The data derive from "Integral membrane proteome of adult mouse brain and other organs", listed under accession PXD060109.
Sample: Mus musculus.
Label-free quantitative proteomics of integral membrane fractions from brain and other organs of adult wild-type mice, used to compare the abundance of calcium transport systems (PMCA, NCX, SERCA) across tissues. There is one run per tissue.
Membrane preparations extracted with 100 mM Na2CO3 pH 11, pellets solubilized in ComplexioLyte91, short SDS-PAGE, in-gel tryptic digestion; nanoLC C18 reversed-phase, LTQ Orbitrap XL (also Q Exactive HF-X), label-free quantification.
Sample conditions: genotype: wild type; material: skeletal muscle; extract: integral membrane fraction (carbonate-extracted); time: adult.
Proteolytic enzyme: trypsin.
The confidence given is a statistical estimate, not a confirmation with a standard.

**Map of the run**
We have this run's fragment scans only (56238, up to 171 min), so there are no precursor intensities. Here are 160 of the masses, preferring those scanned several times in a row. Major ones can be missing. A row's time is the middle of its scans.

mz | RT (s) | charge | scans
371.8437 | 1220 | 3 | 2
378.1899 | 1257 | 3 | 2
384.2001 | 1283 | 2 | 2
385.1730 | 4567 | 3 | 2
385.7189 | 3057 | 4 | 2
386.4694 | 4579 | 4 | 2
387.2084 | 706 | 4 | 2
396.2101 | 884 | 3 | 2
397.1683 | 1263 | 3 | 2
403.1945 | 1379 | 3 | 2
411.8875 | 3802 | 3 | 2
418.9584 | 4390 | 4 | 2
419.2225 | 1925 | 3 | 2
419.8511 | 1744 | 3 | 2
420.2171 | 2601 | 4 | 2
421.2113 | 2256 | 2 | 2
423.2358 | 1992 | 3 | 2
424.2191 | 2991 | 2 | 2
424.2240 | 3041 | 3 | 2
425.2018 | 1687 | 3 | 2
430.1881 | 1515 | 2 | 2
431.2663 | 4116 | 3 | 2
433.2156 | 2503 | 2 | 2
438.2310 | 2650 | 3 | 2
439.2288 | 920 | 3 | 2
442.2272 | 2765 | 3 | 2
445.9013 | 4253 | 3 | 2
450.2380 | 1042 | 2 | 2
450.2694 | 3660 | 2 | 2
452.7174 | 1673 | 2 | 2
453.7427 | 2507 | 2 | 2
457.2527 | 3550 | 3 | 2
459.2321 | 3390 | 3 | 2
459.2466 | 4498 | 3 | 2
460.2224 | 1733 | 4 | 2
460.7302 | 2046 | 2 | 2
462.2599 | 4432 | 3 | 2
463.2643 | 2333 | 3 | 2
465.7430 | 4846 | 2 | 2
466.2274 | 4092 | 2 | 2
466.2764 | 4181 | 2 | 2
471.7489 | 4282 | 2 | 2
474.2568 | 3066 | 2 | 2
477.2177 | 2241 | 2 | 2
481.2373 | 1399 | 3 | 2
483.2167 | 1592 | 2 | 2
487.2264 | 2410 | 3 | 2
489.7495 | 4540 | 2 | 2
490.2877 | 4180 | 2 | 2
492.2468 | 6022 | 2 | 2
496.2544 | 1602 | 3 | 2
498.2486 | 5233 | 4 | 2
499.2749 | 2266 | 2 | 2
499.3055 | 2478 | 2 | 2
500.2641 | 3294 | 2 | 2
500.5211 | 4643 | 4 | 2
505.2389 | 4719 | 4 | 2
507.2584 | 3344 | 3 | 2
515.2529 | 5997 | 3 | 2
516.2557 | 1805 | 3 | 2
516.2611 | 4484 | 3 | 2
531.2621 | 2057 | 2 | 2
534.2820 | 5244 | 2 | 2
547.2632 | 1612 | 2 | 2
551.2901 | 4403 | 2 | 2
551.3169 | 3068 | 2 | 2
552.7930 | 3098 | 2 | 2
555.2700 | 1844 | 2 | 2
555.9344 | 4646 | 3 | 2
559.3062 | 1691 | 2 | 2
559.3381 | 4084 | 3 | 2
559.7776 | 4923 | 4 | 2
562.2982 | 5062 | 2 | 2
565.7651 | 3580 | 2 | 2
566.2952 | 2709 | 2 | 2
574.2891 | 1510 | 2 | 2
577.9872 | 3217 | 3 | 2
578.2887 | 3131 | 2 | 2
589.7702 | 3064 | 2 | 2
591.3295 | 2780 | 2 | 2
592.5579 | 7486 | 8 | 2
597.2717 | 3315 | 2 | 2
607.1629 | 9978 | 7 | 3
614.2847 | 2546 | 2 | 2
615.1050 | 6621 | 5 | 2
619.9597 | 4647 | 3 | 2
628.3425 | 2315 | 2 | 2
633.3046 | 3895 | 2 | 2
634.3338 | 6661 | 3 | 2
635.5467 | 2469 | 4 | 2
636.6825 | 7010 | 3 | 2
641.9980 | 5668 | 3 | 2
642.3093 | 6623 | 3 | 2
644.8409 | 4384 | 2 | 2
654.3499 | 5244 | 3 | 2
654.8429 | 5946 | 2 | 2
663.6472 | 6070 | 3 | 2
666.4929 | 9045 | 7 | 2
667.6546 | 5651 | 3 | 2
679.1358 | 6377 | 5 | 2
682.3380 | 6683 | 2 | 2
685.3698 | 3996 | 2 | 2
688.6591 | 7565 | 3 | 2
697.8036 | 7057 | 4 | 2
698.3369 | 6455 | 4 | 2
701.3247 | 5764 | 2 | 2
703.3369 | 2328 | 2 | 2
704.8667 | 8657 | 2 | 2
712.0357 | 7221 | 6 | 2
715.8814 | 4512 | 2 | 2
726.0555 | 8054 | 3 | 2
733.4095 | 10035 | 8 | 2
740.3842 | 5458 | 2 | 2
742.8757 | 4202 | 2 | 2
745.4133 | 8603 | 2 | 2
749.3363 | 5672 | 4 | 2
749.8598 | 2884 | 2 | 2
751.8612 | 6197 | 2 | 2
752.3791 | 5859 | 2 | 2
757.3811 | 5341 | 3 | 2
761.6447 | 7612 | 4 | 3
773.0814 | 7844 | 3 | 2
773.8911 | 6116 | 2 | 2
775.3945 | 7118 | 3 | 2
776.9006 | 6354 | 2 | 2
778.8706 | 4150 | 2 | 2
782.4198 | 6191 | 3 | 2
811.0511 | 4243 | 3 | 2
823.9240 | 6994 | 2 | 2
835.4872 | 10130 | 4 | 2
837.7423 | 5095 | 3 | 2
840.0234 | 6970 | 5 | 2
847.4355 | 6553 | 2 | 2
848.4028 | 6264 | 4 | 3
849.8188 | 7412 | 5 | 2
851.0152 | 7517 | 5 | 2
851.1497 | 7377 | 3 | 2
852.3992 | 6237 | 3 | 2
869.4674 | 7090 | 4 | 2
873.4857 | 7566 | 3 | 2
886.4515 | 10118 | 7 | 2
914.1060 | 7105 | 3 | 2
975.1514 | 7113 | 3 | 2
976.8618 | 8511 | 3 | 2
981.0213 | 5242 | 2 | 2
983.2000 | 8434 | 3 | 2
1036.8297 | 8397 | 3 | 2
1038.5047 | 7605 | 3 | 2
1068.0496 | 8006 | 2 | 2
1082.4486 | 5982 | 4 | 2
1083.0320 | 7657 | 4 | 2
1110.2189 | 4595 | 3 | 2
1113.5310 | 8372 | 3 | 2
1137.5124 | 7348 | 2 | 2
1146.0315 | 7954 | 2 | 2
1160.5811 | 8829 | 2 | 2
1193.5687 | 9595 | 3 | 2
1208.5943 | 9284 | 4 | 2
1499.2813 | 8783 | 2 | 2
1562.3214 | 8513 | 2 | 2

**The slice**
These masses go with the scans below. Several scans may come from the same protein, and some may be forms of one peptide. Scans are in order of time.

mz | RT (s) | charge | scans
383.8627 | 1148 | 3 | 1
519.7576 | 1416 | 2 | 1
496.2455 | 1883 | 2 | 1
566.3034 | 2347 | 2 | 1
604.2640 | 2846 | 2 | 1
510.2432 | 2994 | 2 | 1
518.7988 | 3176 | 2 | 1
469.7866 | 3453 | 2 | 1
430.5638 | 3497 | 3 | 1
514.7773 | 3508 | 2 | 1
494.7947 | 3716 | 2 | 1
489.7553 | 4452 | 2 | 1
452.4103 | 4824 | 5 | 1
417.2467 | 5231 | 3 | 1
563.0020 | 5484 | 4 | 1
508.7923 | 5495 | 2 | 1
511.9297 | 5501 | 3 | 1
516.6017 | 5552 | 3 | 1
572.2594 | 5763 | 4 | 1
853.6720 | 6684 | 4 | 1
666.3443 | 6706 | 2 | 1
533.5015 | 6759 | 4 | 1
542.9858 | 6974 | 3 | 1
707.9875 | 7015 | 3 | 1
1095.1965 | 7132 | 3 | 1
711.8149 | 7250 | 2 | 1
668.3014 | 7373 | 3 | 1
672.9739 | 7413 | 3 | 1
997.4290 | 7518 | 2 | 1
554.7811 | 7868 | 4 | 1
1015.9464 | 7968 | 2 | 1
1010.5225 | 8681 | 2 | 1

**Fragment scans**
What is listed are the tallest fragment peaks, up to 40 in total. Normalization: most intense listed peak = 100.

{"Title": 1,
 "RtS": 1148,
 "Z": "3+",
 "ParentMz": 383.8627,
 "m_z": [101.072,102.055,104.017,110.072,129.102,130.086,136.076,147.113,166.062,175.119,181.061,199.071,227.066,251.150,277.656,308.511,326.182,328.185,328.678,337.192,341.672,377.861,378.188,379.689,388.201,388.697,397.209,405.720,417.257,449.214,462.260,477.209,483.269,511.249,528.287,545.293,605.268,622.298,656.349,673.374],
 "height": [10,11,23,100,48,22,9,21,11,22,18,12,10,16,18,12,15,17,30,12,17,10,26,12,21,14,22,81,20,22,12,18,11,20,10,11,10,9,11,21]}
Assignment: [-17.0265]-QDLHQQNRK
Reliability: 0.99
Lower-ranked matches: none in contention
Labelled peaks: 101.072 -> Q immonium; 110.072 -> H immonium; 129.102 -> y1-H2O; 130.086 -> y1-NH3; 147.113 -> y1; 199.071 -> a2; 227.066 -> b2; 251.150 -> internal LH; 308.511 -> y7(3+); 328.678 -> y5-NH3(2+); 337.192 -> y5(2+); 377.861 -> precursor-H2O(3+); 378.188 -> precursor-NH3(3+); 397.209 -> y6-NH3(2+); 405.720 -> y6(2+); 417.257 -> y3; 449.214 -> a4; 462.260 -> y7(2+); 477.209 -> b4; 528.287 -> y4-NH3; 605.268 -> b5; 656.349 -> y5-NH3; 673.374 -> y5

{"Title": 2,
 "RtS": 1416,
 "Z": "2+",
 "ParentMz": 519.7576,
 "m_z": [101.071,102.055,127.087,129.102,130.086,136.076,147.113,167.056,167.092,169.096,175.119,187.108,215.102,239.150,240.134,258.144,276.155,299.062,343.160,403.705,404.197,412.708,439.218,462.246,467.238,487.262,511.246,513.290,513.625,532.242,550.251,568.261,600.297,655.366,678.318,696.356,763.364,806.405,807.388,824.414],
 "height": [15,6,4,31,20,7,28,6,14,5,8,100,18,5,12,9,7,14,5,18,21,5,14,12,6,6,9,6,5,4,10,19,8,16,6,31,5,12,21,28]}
Assignment: DVQKEYEK
Reliability: 0.99
Lower-ranked matches: none in contention
Labelled peaks: 101.071 -> Q immonium; 102.055 -> E immonium; 129.102 -> y1-H2O; 130.086 -> y1-NH3; 136.076 -> Y immonium; 147.113 -> y1; 187.108 -> a2; 215.102 -> b2; 258.144 -> y2-H2O; 276.155 -> y2; 343.160 -> b3; 403.705 -> y6-H2O(2+); 404.197 -> y6-NH3(2+); 412.708 -> y6(2+); 439.218 -> y3; 462.246 -> y7(2+); 511.246 -> precursor-NH3(2+); 550.251 -> y4-H2O; 568.261 -> y4; 600.297 -> b5; 696.356 -> y5; 763.364 -> b6; 806.405 -> y6-H2O; 807.388 -> y6-NH3; 824.414 -> y6

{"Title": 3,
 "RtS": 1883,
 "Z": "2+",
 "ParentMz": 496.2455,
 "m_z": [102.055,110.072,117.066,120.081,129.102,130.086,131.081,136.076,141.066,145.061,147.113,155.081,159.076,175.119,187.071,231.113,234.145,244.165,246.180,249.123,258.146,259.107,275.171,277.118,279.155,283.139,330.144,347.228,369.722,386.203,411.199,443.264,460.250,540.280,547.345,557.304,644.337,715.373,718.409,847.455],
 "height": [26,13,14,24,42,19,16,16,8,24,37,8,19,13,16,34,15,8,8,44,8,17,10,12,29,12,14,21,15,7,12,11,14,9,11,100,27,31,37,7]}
Assignment: EFASPGQQK
Reliability: 0.99
Lower-ranked matches: none in contention
Labelled peaks: 102.055 -> a1; 120.081 -> F immonium; 129.102 -> y1-H2O; 130.086 -> y1-NH3; 131.081 -> internal AS-CO; 141.066 -> internal AS-H2O; 147.113 -> y1; 155.081 -> internal PG; 159.076 -> internal AS; 249.123 -> a2; 258.146 -> y2-NH3; 259.107 -> b2-H2O; 275.171 -> y2; 277.118 -> b2; 279.155 -> y5(2+); 283.139 -> internal PGQ; 330.144 -> b3-H2O; 386.203 -> y3-NH3; 411.199 -> internal PGQQ; 460.250 -> y4; 540.280 -> y5-NH3; 557.304 -> y5; 644.337 -> y6; 715.373 -> y7
Probably mixed in: SGEGNSITVK (2+), giving 145.061 -> b2; 246.180 -> y2; 347.228 -> y3; 547.345 -> y5; 718.409 -> y7; 847.455 -> y8

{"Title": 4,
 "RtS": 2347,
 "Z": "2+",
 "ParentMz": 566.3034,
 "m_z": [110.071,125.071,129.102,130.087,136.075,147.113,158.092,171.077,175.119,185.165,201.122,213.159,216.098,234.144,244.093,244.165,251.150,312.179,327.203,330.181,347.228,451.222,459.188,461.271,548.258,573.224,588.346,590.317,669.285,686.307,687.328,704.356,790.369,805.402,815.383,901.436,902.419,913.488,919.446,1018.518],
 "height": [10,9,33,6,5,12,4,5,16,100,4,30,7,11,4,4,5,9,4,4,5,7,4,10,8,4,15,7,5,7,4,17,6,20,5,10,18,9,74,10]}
Assignment: LVNTNENLSK
Reliability: 0.99
Lower-ranked matches: none in contention
Labelled peaks: 129.102 -> y1-H2O; 130.087 -> y1-NH3; 147.113 -> y1; 185.165 -> a2; 201.122 -> internal LS; 213.159 -> b2; 216.098 -> internal NT; 234.144 -> y2; 244.093 -> internal NE; 327.203 -> b3; 347.228 -> y3; 451.222 -> y8-H2O(2+); 461.271 -> y4; 590.317 -> y5; 687.328 -> y6-NH3; 704.356 -> y6; 805.402 -> y7; 901.436 -> y8-H2O; 902.419 -> y8-NH3; 919.446 -> y8; 1018.518 -> y9

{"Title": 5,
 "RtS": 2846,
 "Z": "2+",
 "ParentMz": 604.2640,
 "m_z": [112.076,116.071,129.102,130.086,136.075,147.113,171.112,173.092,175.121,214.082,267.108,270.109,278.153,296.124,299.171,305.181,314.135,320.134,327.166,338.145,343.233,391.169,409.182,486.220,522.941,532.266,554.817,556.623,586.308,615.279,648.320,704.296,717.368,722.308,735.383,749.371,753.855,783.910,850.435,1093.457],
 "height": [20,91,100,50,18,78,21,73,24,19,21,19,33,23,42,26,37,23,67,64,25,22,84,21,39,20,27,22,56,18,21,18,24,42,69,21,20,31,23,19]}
Assignment: [+27.9949]-HTAAPTDPTDGP
Reliability: 0.80
Lower-ranked matches: HT[+27.9949]AAPTDPTDGP (0.05)
Labelled peaks (first sequence): 116.071 -> y1; 173.092 -> y2; 267.108 -> b2; 270.109 -> y3-H2O; 296.124 -> internal PTD-H2O; 314.135 -> internal PTD; 320.134 -> b3-H2O; 338.145 -> b3; 391.169 -> b4-H2O; 409.182 -> b4; 486.220 -> y5; 704.296 -> b7-H2O; 722.308 -> b7

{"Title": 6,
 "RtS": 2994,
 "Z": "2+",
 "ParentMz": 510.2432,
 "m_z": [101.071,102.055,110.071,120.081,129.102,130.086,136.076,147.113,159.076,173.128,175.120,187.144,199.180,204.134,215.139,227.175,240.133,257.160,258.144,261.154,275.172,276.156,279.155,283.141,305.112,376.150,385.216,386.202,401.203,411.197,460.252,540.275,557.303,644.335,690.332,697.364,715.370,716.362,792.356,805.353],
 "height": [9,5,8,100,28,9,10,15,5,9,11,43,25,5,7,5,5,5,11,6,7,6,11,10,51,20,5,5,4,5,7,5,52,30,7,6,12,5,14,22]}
Against scan 3, this peptide measures about 28.00 Da heavier. The peaks in common include scan 3's y1, y2, y4, y5, y5(2+), y6 and y7. Shifted by that mass: scan 3's b2 to 305.112.
Assignment: [+27.9949]-EFASPGQQK
Reliability: 0.90
Lower-ranked matches: none in contention
Labelled peaks: 101.071 -> Q immonium; 102.055 -> E immonium; 120.081 -> F immonium; 129.102 -> y1-H2O; 130.086 -> y1-NH3; 147.113 -> y1; 159.076 -> internal AS; 257.160 -> y2-H2O; 258.144 -> y2-NH3; 275.172 -> y2; 279.155 -> y5(2+); 283.141 -> internal PGQ; 305.112 -> b2; 376.150 -> b3; 385.216 -> y3-H2O; 386.202 -> y3-NH3; 411.197 -> internal PGQQ; 460.252 -> y4; 540.275 -> y5-NH3; 557.303 -> y5; 644.335 -> y6; 697.364 -> y7-H2O; 715.370 -> y7

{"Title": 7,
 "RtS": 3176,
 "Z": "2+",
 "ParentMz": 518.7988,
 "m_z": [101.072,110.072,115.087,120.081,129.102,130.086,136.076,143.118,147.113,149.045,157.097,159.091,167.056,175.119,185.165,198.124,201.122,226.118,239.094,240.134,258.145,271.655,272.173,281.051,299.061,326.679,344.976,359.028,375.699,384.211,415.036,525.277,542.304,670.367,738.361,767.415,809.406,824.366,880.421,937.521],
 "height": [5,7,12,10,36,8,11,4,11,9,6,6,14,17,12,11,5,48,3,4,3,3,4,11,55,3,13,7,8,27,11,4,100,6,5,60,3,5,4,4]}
Assignment: VGLPQPAAQR
Reliability: 0.99
Lower-ranked matches: none in contention
Labelled peaks: 101.072 -> Q immonium; 129.102 -> a2; 157.097 -> b2; 175.119 -> y1; 198.124 -> internal PQ-CO; 226.118 -> internal PQ; 240.134 -> internal PAA; 271.655 -> y5(2+); 375.699 -> y7-NH3(2+); 384.211 -> y7(2+); 525.277 -> y5-NH3; 542.304 -> y5; 670.367 -> y6; 767.415 -> y7; 937.521 -> y9

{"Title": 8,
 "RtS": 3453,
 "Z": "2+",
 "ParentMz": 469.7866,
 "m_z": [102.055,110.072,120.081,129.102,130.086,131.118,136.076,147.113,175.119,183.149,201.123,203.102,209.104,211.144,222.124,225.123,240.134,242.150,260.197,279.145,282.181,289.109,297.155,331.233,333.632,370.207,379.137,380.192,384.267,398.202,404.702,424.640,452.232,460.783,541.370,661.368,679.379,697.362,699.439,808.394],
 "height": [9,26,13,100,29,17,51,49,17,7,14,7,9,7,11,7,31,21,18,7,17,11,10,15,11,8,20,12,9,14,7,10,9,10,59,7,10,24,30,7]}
Assignment: [-17.0265]-QKGTPLALK
Reliability: 0.99
Lower-ranked matches: none in contention
Labelled peaks: 129.102 -> y1-H2O; 130.086 -> y1-NH3; 147.113 -> y1; 183.149 -> internal PL-CO; 211.144 -> internal PL; 222.124 -> b2-H2O; 240.134 -> b2; 260.197 -> y2; 279.145 -> b3-H2O; 282.181 -> internal PLA; 297.155 -> b3; 331.233 -> y3; 370.207 -> a4; 380.192 -> b4-H2O; 398.202 -> b4; 460.783 -> precursor-H2O(2+); 541.370 -> y5; 661.368 -> b7-H2O; 679.379 -> b7; 699.439 -> y7

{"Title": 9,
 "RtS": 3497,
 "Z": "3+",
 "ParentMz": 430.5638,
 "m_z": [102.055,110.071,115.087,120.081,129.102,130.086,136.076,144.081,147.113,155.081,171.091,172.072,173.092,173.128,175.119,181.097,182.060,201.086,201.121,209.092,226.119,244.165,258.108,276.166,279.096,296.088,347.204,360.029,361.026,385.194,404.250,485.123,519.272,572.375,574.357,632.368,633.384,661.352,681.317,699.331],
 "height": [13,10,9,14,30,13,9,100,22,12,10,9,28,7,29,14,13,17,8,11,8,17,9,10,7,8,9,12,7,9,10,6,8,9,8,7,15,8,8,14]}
Assignment: AEAADLM[+15.9949]SLKPK
Reliability: 0.90
Lower-ranked matches: none in contention
Labelled peaks: 102.055 -> E immonium; 129.102 -> y1-H2O; 130.086 -> y1-NH3; 147.113 -> y1; 173.092 -> a2; 201.086 -> b2; 244.165 -> y2; 572.375 -> y5

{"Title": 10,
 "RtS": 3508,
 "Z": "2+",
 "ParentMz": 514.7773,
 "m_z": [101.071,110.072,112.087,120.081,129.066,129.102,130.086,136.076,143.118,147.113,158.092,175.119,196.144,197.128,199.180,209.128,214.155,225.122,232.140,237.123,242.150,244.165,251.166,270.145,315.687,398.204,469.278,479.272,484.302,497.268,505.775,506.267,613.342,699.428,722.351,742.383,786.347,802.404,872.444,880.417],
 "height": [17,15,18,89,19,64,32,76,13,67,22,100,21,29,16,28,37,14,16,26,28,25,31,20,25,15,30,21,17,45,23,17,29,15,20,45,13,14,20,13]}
Assignment: [+27.9949]-QIEELRGR
Reliability: 0.70
Lower-ranked matches: none in contention
Labelled peaks: 101.071 -> Q immonium; 112.087 -> R-NH3 immonium; 129.066 -> a1; 158.092 -> y1-NH3; 175.119 -> y1; 232.140 -> y2; 242.150 -> a2; 251.166 -> y4(2+); 270.145 -> b2; 315.687 -> y5(2+); 484.302 -> y4-NH3; 505.775 -> precursor-H2O(2+); 506.267 -> precursor-NH3(2+); 613.342 -> y5-NH3; 742.383 -> y6-NH3

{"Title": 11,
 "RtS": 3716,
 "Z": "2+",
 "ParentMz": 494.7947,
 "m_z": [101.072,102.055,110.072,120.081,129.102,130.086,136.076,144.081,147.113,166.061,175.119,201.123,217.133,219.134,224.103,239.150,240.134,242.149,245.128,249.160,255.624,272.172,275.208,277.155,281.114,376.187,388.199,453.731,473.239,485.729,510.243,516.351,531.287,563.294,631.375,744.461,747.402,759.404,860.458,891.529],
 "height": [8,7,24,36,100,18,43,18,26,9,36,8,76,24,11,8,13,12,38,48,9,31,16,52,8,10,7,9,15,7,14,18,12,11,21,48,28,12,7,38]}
Assignment: PFLDIQKK
Reliability: 0.99
Lower-ranked matches: none in contention
Labelled peaks: 101.072 -> Q immonium; 120.081 -> F immonium; 129.102 -> y1-H2O; 130.086 -> y1-NH3; 147.113 -> y1; 217.133 -> a2; 245.128 -> b2; 275.208 -> y2; 376.187 -> internal FLD; 473.239 -> b4; 516.351 -> y4; 631.375 -> y5; 744.461 -> y6; 891.529 -> y7

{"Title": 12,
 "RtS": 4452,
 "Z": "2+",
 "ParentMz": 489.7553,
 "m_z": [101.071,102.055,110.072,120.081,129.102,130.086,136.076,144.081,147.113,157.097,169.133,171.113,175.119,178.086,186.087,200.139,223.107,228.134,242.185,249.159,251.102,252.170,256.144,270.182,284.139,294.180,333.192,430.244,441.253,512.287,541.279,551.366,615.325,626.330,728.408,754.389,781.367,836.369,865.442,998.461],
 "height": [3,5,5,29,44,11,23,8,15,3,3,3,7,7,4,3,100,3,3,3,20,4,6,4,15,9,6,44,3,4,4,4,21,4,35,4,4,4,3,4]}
Assignment: SYLGQPWK
Reliability: 0.99
Lower-ranked matches: none in contention
Labelled peaks: 101.071 -> Q immonium; 129.102 -> y1-H2O; 130.086 -> y1-NH3; 136.076 -> Y immonium; 147.113 -> y1; 171.113 -> internal LG; 186.087 -> internal GQ; 223.107 -> a2; 251.102 -> b2; 256.144 -> internal PW-CO; 284.139 -> internal PW; 333.192 -> y2; 430.244 -> y3; 541.279 -> y4-NH3; 615.325 -> y5; 728.408 -> y6

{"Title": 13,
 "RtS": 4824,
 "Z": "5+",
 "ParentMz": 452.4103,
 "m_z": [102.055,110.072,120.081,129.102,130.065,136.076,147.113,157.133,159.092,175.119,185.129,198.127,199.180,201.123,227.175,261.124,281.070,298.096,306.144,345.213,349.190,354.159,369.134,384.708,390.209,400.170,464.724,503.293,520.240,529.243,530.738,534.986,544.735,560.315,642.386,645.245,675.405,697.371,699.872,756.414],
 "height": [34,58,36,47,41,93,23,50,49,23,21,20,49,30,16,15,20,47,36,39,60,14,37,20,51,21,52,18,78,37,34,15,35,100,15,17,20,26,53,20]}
Assignment: C[+57.0215]HAFEKEWIEC[+57.0215]AHGIGGTR
Reliability: 0.99
Lower-ranked matches: none in contention
Labelled peaks: 102.055 -> E immonium; 110.072 -> H immonium; 120.081 -> F immonium; 159.092 -> W immonium; 175.119 -> y1; 298.096 -> b2; 349.190 -> y7(2+); 369.134 -> b3; 384.708 -> y8(2+); 390.209 -> y4; 464.724 -> y9(2+); 503.293 -> y5; 520.240 -> y10-H2O(2+); 529.243 -> y10(2+); 544.735 -> b8(2+); 560.315 -> y6; 645.245 -> b5; 697.371 -> y7

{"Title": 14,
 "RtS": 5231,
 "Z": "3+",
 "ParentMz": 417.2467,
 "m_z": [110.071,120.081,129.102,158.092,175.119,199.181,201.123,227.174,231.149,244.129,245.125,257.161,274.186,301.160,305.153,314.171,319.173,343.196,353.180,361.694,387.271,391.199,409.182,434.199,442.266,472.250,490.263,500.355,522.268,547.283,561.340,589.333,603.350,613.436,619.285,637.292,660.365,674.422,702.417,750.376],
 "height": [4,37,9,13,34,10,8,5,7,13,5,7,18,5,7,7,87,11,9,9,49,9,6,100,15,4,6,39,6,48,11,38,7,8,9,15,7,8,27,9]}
Assignment: [+27.9949]-HKDIDILIVR
Reliability: 0.70
Lower-ranked matches: HK[+27.9949]DIDILIVR (0.20)
Labelled peaks (first sequence): 110.071 -> H immonium; 158.092 -> y1-NH3; 175.119 -> y1; 257.161 -> y2-NH3; 274.186 -> y2; 387.271 -> y3; 409.182 -> b3; 500.355 -> y4; 522.268 -> b4; 613.436 -> y5; 619.285 -> b5-H2O; 637.292 -> b5; 750.376 -> b6

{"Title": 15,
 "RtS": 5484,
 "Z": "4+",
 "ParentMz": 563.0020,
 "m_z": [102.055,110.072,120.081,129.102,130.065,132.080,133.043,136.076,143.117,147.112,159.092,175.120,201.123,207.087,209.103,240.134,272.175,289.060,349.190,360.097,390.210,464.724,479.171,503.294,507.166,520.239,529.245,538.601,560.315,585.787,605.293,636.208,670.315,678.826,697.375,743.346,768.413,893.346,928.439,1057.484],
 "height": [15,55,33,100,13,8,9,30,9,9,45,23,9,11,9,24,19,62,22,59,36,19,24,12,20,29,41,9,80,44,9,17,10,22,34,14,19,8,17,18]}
Compared with scan 13, this peptide measures about 9.04 Da lighter. Shared peaks include that scan's y1, y4, y5, y6, y7, y7(2+), y9(2+) and y10(2+). Shifted by that mass: scan 13's b2 to 289.060, b3 to 360.097, b5 to 636.208.
Assignment: C[+47.9847]HAFEKEWIEC[+57.0215]AHGIGGTR
Reliability: 0.90
Lower-ranked matches: none in contention
Labelled peaks: 102.055 -> E immonium; 110.072 -> H immonium; 120.081 -> F immonium; 133.043 -> C(cam) immonium; 159.092 -> W immonium; 175.120 -> y1; 209.103 -> internal HA; 289.060 -> b2; 349.190 -> y7(2+); 360.097 -> b3; 390.210 -> y4; 464.724 -> y9(2+); 479.171 -> a4; 503.294 -> y5; 507.166 -> b4; 520.239 -> y10-H2O(2+); 529.245 -> y10(2+); 538.601 -> y14(3+); 560.315 -> y6; 585.787 -> y11(2+); 636.208 -> b5; 670.315 -> y12-NH3(2+); 678.826 -> y12(2+); 697.375 -> y7; 743.346 -> y13(2+); 768.413 -> y8; 893.346 -> b7; 928.439 -> y9; 1057.484 -> y10

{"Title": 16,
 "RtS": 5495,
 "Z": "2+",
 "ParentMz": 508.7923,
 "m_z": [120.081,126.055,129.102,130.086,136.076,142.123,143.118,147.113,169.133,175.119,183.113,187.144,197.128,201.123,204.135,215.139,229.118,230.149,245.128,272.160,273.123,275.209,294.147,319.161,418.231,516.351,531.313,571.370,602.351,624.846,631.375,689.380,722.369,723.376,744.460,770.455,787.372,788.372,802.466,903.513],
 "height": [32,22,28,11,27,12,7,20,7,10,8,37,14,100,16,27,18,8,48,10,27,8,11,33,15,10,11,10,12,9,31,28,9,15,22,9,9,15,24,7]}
Relative to scan 11, this peptide measures about 28.00 Da heavier. The peaks in common include that scan's y1, y2, y4, y5 and y6. Shifted by that mass: scan 11's b2 to 273.123.
Assignment: [+27.9949]-PFLDIQKK
Reliability: 0.80
Lower-ranked matches: none in contention
Labelled peaks: 120.081 -> F immonium; 126.055 -> b1; 129.102 -> y1-H2O; 130.086 -> y1-NH3; 147.113 -> y1; 245.128 -> a2; 273.123 -> b2; 275.209 -> y2; 516.351 -> y4; 631.375 -> y5; 744.460 -> y6

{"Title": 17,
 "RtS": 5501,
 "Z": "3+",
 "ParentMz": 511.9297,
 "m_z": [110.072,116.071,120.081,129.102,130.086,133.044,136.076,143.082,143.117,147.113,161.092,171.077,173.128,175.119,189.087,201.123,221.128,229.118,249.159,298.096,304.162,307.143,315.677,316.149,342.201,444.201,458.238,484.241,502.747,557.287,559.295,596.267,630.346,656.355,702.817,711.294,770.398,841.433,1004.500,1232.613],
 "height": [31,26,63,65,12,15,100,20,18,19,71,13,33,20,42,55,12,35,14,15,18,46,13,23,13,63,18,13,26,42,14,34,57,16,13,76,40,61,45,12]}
Assignment: TSLDLYANVIHC[+57.0215]K
Reliability: 0.99
Lower-ranked matches: none in contention
Labelled peaks: 110.072 -> H immonium; 129.102 -> y1-H2O; 130.086 -> y1-NH3; 133.044 -> C(cam) immonium; 136.076 -> Y immonium; 147.113 -> y1; 161.092 -> a2; 171.077 -> b2-H2O; 173.128 -> internal SL-CO; 189.087 -> b2; 201.123 -> internal SL; 229.118 -> internal LD; 298.096 -> internal HC[+57.0215]; 307.143 -> y2; 316.149 -> internal SLD; 342.201 -> internal LDL; 444.201 -> y3; 502.747 -> y8(2+); 557.287 -> y4; 559.295 -> y9(2+); 656.355 -> y5; 770.398 -> y6; 841.433 -> y7; 1004.500 -> y8; 1232.613 -> y10

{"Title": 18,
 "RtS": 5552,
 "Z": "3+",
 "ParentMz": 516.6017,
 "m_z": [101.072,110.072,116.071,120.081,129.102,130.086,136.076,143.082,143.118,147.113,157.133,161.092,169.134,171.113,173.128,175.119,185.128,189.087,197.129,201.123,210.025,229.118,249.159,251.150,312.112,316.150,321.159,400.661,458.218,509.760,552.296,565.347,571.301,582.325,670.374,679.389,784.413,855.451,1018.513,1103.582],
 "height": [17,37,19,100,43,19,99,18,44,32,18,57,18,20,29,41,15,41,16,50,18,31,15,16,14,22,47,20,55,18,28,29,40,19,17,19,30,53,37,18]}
Compared with scan 17, this peptide measures about 14.02 Da heavier. Recurring here: scan 17's b2 and y1. Moved by the same mass: that scan's y2 to 321.159, y3 to 458.218, y4 to 571.301, y5 to 670.374, y6 to 784.413.
Assignment: TSLDLYANVIHC[+71.0371]K
Reliability: 0.90
Lower-ranked matches: none in contention
Labelled peaks: 110.072 -> H immonium; 129.102 -> y1-H2O; 130.086 -> y1-NH3; 136.076 -> Y immonium; 147.113 -> y1; 161.092 -> a2; 173.128 -> internal SL-CO; 189.087 -> b2; 201.123 -> internal SL; 229.118 -> internal LD; 251.150 -> internal IH; 312.112 -> internal HC[+71.0371]; 316.150 -> internal SLD; 321.159 -> y2; 458.218 -> y3; 509.760 -> y8(2+); 571.301 -> y4; 670.374 -> y5; 784.413 -> y6; 855.451 -> y7; 1018.513 -> y8

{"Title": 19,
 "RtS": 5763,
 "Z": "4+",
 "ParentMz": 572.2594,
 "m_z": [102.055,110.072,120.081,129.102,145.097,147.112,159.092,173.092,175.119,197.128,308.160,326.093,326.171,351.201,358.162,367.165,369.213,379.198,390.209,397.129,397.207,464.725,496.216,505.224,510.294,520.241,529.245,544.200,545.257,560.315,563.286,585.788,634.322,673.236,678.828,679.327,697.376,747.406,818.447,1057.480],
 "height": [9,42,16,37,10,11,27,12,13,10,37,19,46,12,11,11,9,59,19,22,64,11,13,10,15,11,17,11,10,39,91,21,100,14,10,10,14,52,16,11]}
Compared with scan 13, this peptide measures about 27.99 Da heavier. Recurring here: that scan's y1, y4, y6, y7, y9(2+) and y10(2+). Moved by the same mass: scan 13's b2 to 326.093, b3 to 397.129, b5 to 673.236.
Assignment: [+27.9949]-C[+57.0215]HAFEKEWIEC[+57.0215]AHGIGGTR
Reliability: 0.85
Lower-ranked matches: none in contention
Labelled peaks: 102.055 -> E immonium; 110.072 -> H immonium; 120.081 -> F immonium; 159.092 -> W immonium; 175.119 -> y1; 326.093 -> b2; 390.209 -> y4; 397.129 -> b3; 464.725 -> y9(2+); 520.241 -> y10-H2O(2+); 529.245 -> y10(2+); 544.200 -> b4; 560.315 -> y6; 585.788 -> y11(2+); 673.236 -> b5; 678.828 -> y12(2+); 679.327 -> y12(2+)+i; 697.376 -> y7; 1057.480 -> y10

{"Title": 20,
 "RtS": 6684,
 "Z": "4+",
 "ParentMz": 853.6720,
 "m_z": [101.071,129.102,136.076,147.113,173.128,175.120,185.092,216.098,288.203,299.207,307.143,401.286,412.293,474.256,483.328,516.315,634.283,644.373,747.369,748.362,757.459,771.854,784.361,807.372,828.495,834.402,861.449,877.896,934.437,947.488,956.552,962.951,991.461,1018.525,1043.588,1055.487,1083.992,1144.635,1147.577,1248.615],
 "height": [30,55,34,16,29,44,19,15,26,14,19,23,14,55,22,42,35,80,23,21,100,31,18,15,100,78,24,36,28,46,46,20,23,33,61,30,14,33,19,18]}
Assignment: KAVLASMDNENMHTPDIGGQGTTSQAIQDIIR
Reliability: 0.99
Lower-ranked matches: none in contention
Labelled peaks: 101.071 -> Q immonium; 175.120 -> y1; 216.098 -> internal SQ; 288.203 -> y2; 299.207 -> b3; 401.286 -> y3; 412.293 -> b4; 483.328 -> b5; 516.315 -> y4; 644.373 -> y5; 757.459 -> y6; 771.854 -> b14(2+); 828.495 -> y7; 877.896 -> b16(2+); 934.437 -> b17(2+); 956.552 -> y8; 962.951 -> b18(2+); 991.461 -> b19(2+); 1043.588 -> y9; 1055.487 -> b20(2+); 1083.992 -> b21(2+); 1144.635 -> y10

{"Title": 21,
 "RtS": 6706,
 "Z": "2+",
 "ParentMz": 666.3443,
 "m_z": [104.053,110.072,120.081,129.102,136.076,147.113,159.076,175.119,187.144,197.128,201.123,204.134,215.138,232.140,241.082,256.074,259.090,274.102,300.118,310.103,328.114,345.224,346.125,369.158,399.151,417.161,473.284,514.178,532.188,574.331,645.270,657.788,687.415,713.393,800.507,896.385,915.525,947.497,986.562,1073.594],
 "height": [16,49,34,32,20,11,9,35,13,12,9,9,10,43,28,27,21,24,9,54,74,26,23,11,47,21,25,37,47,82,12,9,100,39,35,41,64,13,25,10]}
Assignment: [+27.9949]-ETSADILTQIGR
Reliability: 0.90
Lower-ranked matches: none in contention
Labelled peaks: 159.076 -> internal SA; 175.119 -> y1; 187.144 -> internal LT-CO; 197.128 -> internal LT-H2O; 215.138 -> internal LT; 232.140 -> y2; 241.082 -> b2-H2O; 259.090 -> b2; 274.102 -> internal SAD; 328.114 -> b3-H2O; 345.224 -> y3; 346.125 -> b3; 399.151 -> b4-H2O; 417.161 -> b4; 473.284 -> y4; 514.178 -> b5-H2O; 532.188 -> b5; 574.331 -> y5; 645.270 -> b6; 687.415 -> y6; 915.525 -> y8; 986.562 -> y9; 1073.594 -> y10

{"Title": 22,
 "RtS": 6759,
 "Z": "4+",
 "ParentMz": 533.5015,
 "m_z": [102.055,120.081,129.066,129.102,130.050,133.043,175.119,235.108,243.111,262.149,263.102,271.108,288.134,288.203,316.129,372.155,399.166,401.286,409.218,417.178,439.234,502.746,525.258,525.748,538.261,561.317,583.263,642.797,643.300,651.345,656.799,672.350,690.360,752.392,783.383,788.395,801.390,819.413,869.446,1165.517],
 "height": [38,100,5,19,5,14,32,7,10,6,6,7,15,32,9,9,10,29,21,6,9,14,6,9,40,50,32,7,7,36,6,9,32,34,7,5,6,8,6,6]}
Assignment: KEC[+57.0215]KIEFDDFEEC[+57.0215]LLR
Reliability: 0.99
Lower-ranked matches: none in contention
Labelled peaks: 102.055 -> E immonium; 120.081 -> F immonium; 133.043 -> C(cam) immonium; 175.119 -> y1; 235.108 -> internal FD-CO; 263.102 -> internal FD; 288.203 -> y2; 401.286 -> y3; 525.748 -> b8(2+); 561.317 -> y4; 583.263 -> b9(2+); 656.799 -> b10(2+); 672.350 -> y5-H2O; 690.360 -> y5; 788.395 -> b6; 801.390 -> y6-H2O; 1165.517 -> b9

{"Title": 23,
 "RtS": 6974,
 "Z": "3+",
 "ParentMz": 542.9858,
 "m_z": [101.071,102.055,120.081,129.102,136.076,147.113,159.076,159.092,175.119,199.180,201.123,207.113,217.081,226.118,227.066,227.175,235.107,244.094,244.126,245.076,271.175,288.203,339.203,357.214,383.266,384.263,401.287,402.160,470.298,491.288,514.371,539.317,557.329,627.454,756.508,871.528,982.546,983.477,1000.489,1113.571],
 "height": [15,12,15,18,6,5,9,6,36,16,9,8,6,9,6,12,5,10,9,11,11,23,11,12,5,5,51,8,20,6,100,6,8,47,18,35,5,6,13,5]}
Assignment: DKLLSAQDEILLLR
Reliability: 0.98
Lower-ranked matches: none in contention
Labelled peaks: 101.071 -> Q immonium; 102.055 -> E immonium; 159.076 -> internal SA; 175.119 -> y1; 199.180 -> internal LL-CO; 201.123 -> internal LS; 217.081 -> internal DE-CO; 226.118 -> b2-H2O; 227.066 -> internal DE-H2O; 227.175 -> internal LL; 244.094 -> internal QD; 244.126 -> b2; 245.076 -> internal DE; 271.175 -> y2-NH3; 288.203 -> y2; 339.203 -> b3-H2O; 357.214 -> b3; 384.263 -> y3-NH3; 401.287 -> y3; 402.160 -> internal SAQD; 470.298 -> b4; 491.288 -> y8-H2O(2+); 514.371 -> y4; 539.317 -> b5-H2O; 557.329 -> b5; 627.454 -> y5; 871.528 -> y7; 983.477 -> b9-NH3; 1000.489 -> b9; 1113.571 -> b10

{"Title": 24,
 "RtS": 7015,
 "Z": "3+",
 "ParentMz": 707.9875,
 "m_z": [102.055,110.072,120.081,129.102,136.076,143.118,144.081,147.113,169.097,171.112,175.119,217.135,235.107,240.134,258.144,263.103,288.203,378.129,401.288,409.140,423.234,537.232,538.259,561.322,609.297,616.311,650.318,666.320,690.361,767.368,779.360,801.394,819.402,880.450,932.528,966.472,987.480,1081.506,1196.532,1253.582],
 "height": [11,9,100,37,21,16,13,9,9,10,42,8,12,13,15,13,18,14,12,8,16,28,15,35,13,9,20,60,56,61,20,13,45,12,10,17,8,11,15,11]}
Relative to scan 22, this peptide measures about 9.04 Da lighter. Recurring here: that scan's y1, y2, y3, y4 and y5. Shifted by that mass: scan 22's b6 to 779.360.
Assignment: KEC[+47.9847]KIEFDDFEEC[+57.0215]LLR
Reliability: 0.85
Lower-ranked matches: none in contention
Labelled peaks: 102.055 -> E immonium; 120.081 -> F immonium; 175.119 -> y1; 235.107 -> internal FD-CO; 240.134 -> b2-H2O; 258.144 -> b2; 263.103 -> internal FD; 288.203 -> y2; 378.129 -> internal FDD; 401.288 -> y3; 409.140 -> b3; 537.232 -> b4; 561.322 -> y4; 650.318 -> b5; 690.361 -> y5; 779.360 -> b6; 801.394 -> y6-H2O; 819.402 -> y6; 966.472 -> y7; 1081.506 -> y8; 1196.532 -> y9

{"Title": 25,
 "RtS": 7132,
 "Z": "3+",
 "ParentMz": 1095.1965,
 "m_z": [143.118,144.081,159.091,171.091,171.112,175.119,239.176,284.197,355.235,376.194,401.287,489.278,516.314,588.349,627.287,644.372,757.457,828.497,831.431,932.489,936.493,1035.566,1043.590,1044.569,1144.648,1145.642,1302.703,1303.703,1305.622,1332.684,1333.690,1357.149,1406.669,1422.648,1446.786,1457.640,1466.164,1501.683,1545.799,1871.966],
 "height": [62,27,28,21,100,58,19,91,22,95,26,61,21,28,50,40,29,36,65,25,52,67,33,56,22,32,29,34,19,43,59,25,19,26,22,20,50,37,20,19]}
Compared with scan 20, this peptide measures about 128.09 Da lighter. The peaks in common include that scan's y1, y3, y4, y5, y6, y7, y9 and y10. Moved by the same mass: scan 20's b3 to 171.112 (b2 here), b4 to 284.197 (b3 here), b5 to 355.235 (b4 here).
Assignment: AVLASMDNENMHTPDIGGQGTTSQAIQDIIR
Reliability: 0.90
Lower-ranked matches: none in contention
Labelled peaks: 143.118 -> a2; 171.112 -> b2; 175.119 -> y1; 284.197 -> b3; 355.235 -> b4; 401.287 -> y3; 516.314 -> y4; 644.372 -> y5; 757.457 -> y6; 828.497 -> y7; 1043.590 -> y9; 1144.648 -> y10; 1302.703 -> y12; 1303.703 -> y12+i

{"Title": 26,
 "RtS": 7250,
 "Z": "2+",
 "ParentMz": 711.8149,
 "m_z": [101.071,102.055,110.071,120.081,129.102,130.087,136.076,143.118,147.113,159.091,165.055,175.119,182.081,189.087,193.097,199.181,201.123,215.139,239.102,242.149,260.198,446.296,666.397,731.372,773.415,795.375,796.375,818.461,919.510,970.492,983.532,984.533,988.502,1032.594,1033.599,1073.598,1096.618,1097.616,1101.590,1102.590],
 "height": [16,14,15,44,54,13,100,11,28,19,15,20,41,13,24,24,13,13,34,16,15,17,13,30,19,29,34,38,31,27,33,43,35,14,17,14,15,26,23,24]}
Assignment: no peptide assigned
Several fragments fit a peptide of similar m/z: STTLRVDQSILTGESVSVIK (3+), giving 147.113 -> y1; 189.087 -> b2; 260.198 -> y2; 446.296 -> y4; 773.415 -> b7; 818.461 -> y8; 919.510 -> y9; 988.502 -> b9; 1032.594 -> y10; 1101.590 -> b10

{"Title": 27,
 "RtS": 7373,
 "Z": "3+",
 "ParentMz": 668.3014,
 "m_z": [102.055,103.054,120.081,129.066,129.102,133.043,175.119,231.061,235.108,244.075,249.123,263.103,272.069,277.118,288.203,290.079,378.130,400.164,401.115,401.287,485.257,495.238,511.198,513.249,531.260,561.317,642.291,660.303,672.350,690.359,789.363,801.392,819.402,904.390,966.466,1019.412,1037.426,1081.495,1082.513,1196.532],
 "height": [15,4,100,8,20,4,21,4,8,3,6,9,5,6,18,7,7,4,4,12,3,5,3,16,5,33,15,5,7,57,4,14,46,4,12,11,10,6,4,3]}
Relative to scan 22, the neutral mass is about 128.09 Da lighter. Shared peaks include that scan's y1, y2, y3, y4 and y5. Shifted by that mass: scan 22's b6 to 660.303 (b5 here), b9 to 1037.426 (b8 here).
Assignment: EC[+57.0215]KIEFDDFEEC[+57.0215]LLR
Reliability: 0.99
Lower-ranked matches: none in contention
Labelled peaks: 102.055 -> a1; 120.081 -> F immonium; 133.043 -> C(cam) immonium; 175.119 -> y1; 231.061 -> internal DD; 235.108 -> internal FD-CO; 249.123 -> internal EF-CO; 263.103 -> internal FD; 272.069 -> b2-H2O; 277.118 -> internal EF; 288.203 -> y2; 290.079 -> b2; 378.130 -> internal FDD; 400.164 -> b3-H2O; 401.287 -> y3; 513.249 -> b4-H2O; 531.260 -> b4; 561.317 -> y4; 642.291 -> b5-H2O; 660.303 -> b5; 672.350 -> y5-H2O; 690.359 -> y5; 789.363 -> b6-H2O; 801.392 -> y6-H2O; 819.402 -> y6; 904.390 -> b7-H2O; 966.466 -> y7; 1019.412 -> b8-H2O; 1037.426 -> b8; 1081.495 -> y8; 1196.532 -> y9

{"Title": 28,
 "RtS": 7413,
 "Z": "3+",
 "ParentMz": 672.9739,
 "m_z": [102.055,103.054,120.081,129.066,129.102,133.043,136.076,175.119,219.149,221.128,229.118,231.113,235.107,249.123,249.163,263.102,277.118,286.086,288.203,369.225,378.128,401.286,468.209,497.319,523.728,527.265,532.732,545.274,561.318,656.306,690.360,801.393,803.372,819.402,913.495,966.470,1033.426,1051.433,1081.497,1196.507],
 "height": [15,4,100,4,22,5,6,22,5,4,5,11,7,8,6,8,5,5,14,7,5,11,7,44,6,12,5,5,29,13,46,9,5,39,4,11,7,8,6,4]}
Against scan 27, the neutral mass is about 14.02 Da heavier. The peaks in common include that scan's y1, y2, y3, y4, y5, y6, y7 and y8. Moved by the same mass: that scan's b4 to 545.274, b8 to 1051.433.
Assignment: EC[+71.0371]KIEFDDFEEC[+57.0215]LLR
Reliability: 0.75
Lower-ranked matches: none in contention
Labelled peaks: 102.055 -> a1; 120.081 -> F immonium; 133.043 -> C(cam) immonium; 175.119 -> y1; 235.107 -> internal FD-CO; 249.123 -> internal EF-CO; 263.102 -> internal FD; 277.118 -> internal EF; 286.086 -> b2-H2O; 288.203 -> y2; 378.128 -> internal FDD; 401.286 -> y3; 527.265 -> b4-H2O; 545.274 -> b4; 561.318 -> y4; 656.306 -> b5-H2O; 690.360 -> y5; 801.393 -> y6-H2O; 803.372 -> b6-H2O; 819.402 -> y6; 966.470 -> y7; 1033.426 -> b8-H2O; 1051.433 -> b8; 1081.497 -> y8

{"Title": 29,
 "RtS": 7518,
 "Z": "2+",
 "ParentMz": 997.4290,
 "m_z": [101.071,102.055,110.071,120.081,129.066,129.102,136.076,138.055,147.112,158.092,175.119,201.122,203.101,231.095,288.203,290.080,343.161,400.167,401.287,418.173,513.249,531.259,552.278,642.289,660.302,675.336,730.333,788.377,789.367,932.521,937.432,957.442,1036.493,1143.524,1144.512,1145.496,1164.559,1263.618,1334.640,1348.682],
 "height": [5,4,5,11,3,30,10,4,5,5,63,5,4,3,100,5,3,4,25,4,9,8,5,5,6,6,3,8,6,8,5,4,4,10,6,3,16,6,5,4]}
Against scan 27, the neutral mass is about 9.04 Da lighter. Shared peaks include scan 27's b2, b4, b5, y1, y2 and y3. Shifted by that mass: that scan's y4 to 552.278, y7 to 957.442.
Assignment: EC[+57.0215]KIEFDDFEEC[+47.9847]LLR
Reliability: 0.90
Lower-ranked matches: none in contention
Labelled peaks: 102.055 -> a1; 120.081 -> F immonium; 158.092 -> y1-NH3; 175.119 -> y1; 288.203 -> y2; 290.080 -> b2; 400.167 -> b3-H2O; 401.287 -> y3; 418.173 -> b3; 513.249 -> b4-H2O; 531.259 -> b4; 552.278 -> y4; 642.289 -> b5-H2O; 660.302 -> b5; 957.442 -> y7

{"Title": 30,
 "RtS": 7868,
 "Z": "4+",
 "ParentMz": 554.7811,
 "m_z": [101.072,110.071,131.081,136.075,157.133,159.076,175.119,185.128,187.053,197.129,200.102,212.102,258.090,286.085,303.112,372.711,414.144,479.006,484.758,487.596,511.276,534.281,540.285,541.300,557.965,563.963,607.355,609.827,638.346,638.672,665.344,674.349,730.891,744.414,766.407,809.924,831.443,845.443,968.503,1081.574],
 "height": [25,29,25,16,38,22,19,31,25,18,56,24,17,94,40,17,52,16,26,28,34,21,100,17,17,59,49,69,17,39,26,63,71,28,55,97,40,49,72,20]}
Assignment: C[+57.0215]AAQ[-17.0265]LASALEHIHSHGLVYR
Reliability: 0.75
Lower-ranked matches: none in contention
Labelled peaks: 110.071 -> H immonium; 131.081 -> internal AS-CO; 136.075 -> Y immonium; 157.133 -> internal LA-CO; 159.076 -> internal AS; 175.119 -> y1; 185.128 -> internal LA; 303.112 -> b3; 372.711 -> y6(2+); 414.144 -> b4; 484.758 -> y8(2+); 487.596 -> y12(3+); 511.276 -> y13(3+); 540.285 -> y14(3+); 541.300 -> y9(2+); 563.963 -> y15(3+); 607.355 -> y5; 609.827 -> y10(2+); 638.672 -> y17(3+); 665.344 -> y11-H2O(2+); 674.349 -> y11(2+); 730.891 -> y12(2+); 744.414 -> y6; 766.407 -> y13(2+); 809.924 -> y14(2+); 831.443 -> y7; 845.443 -> y15(2+); 968.503 -> y8

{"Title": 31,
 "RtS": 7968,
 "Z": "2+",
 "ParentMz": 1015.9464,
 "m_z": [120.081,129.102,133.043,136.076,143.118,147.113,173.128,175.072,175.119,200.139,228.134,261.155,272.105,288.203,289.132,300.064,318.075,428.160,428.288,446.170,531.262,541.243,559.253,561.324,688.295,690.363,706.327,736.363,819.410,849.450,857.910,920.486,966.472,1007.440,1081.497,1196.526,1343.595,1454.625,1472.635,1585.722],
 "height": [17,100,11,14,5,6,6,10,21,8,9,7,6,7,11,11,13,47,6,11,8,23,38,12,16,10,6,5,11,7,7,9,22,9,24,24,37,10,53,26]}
Compared with scan 27, this peptide measures about 28.00 Da heavier. Shared peaks include scan 27's y1, y2, y5, y6, y7, y8 and y9. Shifted by that mass: scan 27's b2 to 318.075, b4 to 559.253, b5 to 688.295.
Assignment: [+27.9949]-EC[+57.0215]KIEFDDFEEC[+57.0215]LLR
Reliability: 0.90
Lower-ranked matches: none in contention
Labelled peaks: 120.081 -> F immonium; 133.043 -> C(cam) immonium; 175.119 -> y1; 288.203 -> y2; 289.132 -> internal C[+57.0215]K; 300.064 -> b2-H2O; 318.075 -> b2; 428.160 -> b3-H2O; 446.170 -> b3; 531.262 -> a4; 559.253 -> b4; 688.295 -> b5; 690.363 -> y5; 819.410 -> y6; 966.472 -> y7; 1007.440 -> precursor-NH3(2+); 1081.497 -> y8; 1196.526 -> y9; 1343.595 -> y10; 1454.625 -> y11-H2O; 1472.635 -> y11; 1585.722 -> y12

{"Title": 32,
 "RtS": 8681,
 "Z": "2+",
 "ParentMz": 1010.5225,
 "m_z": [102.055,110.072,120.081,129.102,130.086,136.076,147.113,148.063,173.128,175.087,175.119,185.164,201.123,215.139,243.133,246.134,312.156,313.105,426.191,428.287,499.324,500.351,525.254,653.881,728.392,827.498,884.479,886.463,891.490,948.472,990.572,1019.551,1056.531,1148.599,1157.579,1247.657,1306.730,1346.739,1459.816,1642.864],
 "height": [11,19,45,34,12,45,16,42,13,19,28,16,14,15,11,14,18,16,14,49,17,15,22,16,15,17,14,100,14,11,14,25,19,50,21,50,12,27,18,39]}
Assignment: unidentified

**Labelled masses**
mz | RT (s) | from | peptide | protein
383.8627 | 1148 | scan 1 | [-17.0265]-QDLHQQNRK | Emp2
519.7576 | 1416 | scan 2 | DVQKEYEK | Slmap
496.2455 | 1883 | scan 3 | EFASPGQQK | Tmem109
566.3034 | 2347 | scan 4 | LVNTNENLSK | Vti1b
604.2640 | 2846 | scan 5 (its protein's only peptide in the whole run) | [+27.9949]-HTAAPTDPTDGP (site uncertain) | Plp2 (rests on one peptide)
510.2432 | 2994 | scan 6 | [+27.9949]-EFASPGQQK | Tmem109
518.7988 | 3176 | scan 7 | VGLPQPAAQR | Sbk2
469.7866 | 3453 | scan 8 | [-17.0265]-QKGTPLALK | Sbk2
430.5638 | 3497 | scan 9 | AEAADLM[+15.9949]SLKPK | Prxl2a
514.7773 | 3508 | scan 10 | [+27.9949]-QIEELRGR (uncertain) | Tmem109, if the peptide is right
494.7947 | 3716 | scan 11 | PFLDIQKK | Ndufs5
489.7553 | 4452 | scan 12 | SYLGQPWK | Sbk2
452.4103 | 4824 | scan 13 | C[+57.0215]HAFEKEWIEC[+57.0215]AHGIGGTR | Ndufs5
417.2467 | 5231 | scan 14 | [+27.9949]-HKDIDILIVR (site uncertain) | Idh3g
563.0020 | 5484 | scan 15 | C[+47.9847]HAFEKEWIEC[+57.0215]AHGIGGTR | Ndufs5
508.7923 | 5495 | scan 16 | [+27.9949]-PFLDIQKK (uncertain) | Ndufs5, if the peptide is right
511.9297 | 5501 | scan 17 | TSLDLYANVIHC[+57.0215]K | Idh3g
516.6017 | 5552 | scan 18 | TSLDLYANVIHC[+71.0371]K | Idh3g
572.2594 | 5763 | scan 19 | [+27.9949]-C[+57.0215]HAFEKEWIEC[+57.0215]AHGIGGTR | Ndufs5
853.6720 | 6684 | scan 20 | KAVLASMDNENMHTPDIGGQGTTSQAIQDIIR | Idh3g
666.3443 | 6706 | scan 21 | [+27.9949]-ETSADILTQIGR | Tmem109
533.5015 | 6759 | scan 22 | KEC[+57.0215]KIEFDDFEEC[+57.0215]LLR | Ndufs5
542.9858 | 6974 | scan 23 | DKLLSAQDEILLLR | Slmap
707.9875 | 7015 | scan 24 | KEC[+47.9847]KIEFDDFEEC[+57.0215]LLR | Ndufs5
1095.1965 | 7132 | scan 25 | AVLASMDNENMHTPDIGGQGTTSQAIQDIIR | Idh3g
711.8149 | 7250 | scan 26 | unknown | -
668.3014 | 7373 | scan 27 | EC[+57.0215]KIEFDDFEEC[+57.0215]LLR | Ndufs5
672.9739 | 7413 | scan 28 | EC[+71.0371]KIEFDDFEEC[+57.0215]LLR (uncertain) | Ndufs5, if the peptide is right
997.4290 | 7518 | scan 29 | EC[+57.0215]KIEFDDFEEC[+47.9847]LLR | Ndufs5
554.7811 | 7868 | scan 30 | C[+57.0215]AAQ[-17.0265]LASALEHIHSHGLVYR (uncertain) | Sbk2, if the peptide is right
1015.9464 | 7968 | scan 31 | [+27.9949]-EC[+57.0215]KIEFDDFEEC[+57.0215]LLR | Ndufs5
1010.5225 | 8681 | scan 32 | unknown | -

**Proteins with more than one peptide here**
- Scans 2 and 23: 2 peptides of Sarcolemmal membrane-associated protein (Slmap, Q3URD3). These scans cover residues 592-605 and 766-773 of its 845 residues.
- Scans 3, 6 and 21: 2 peptides of Voltage-gated monoatomic cation channel TMEM109 (Tmem109, Q3UBX0). These scans cover residues 38-46 and 48-59 of its 243 residues. Scan 10 may belong here too.
- Scans 7, 8 and 12: 3 peptides of Serine/threonine-protein kinase SBK2 (Sbk2, P0C5K1). These scans cover residues 83-91, 153-162 and 323-330 of its 362 residues. Scan 30 may belong here too.
- Scans 11, 13, 15, 19, 22, 24, 27, 29 and 31: 4 peptides of NADH dehydrogenase [ubiquinone] iron-sulfur protein 5 (Ndufs5, Q99LY9). These scans cover residues 2-9, 33-51 and 54-69 of its 106 residues. Scans 16 and 28 may belong here too.
- Scans 14, 17, 18, 20 and 25: 4 peptides of Isocitrate dehydrogenase [NAD] subunit gamma 1, mitochondrial (Idh3g, P70404). These scans cover residues 137-149, 158-167 and 350-381 of its 393 residues.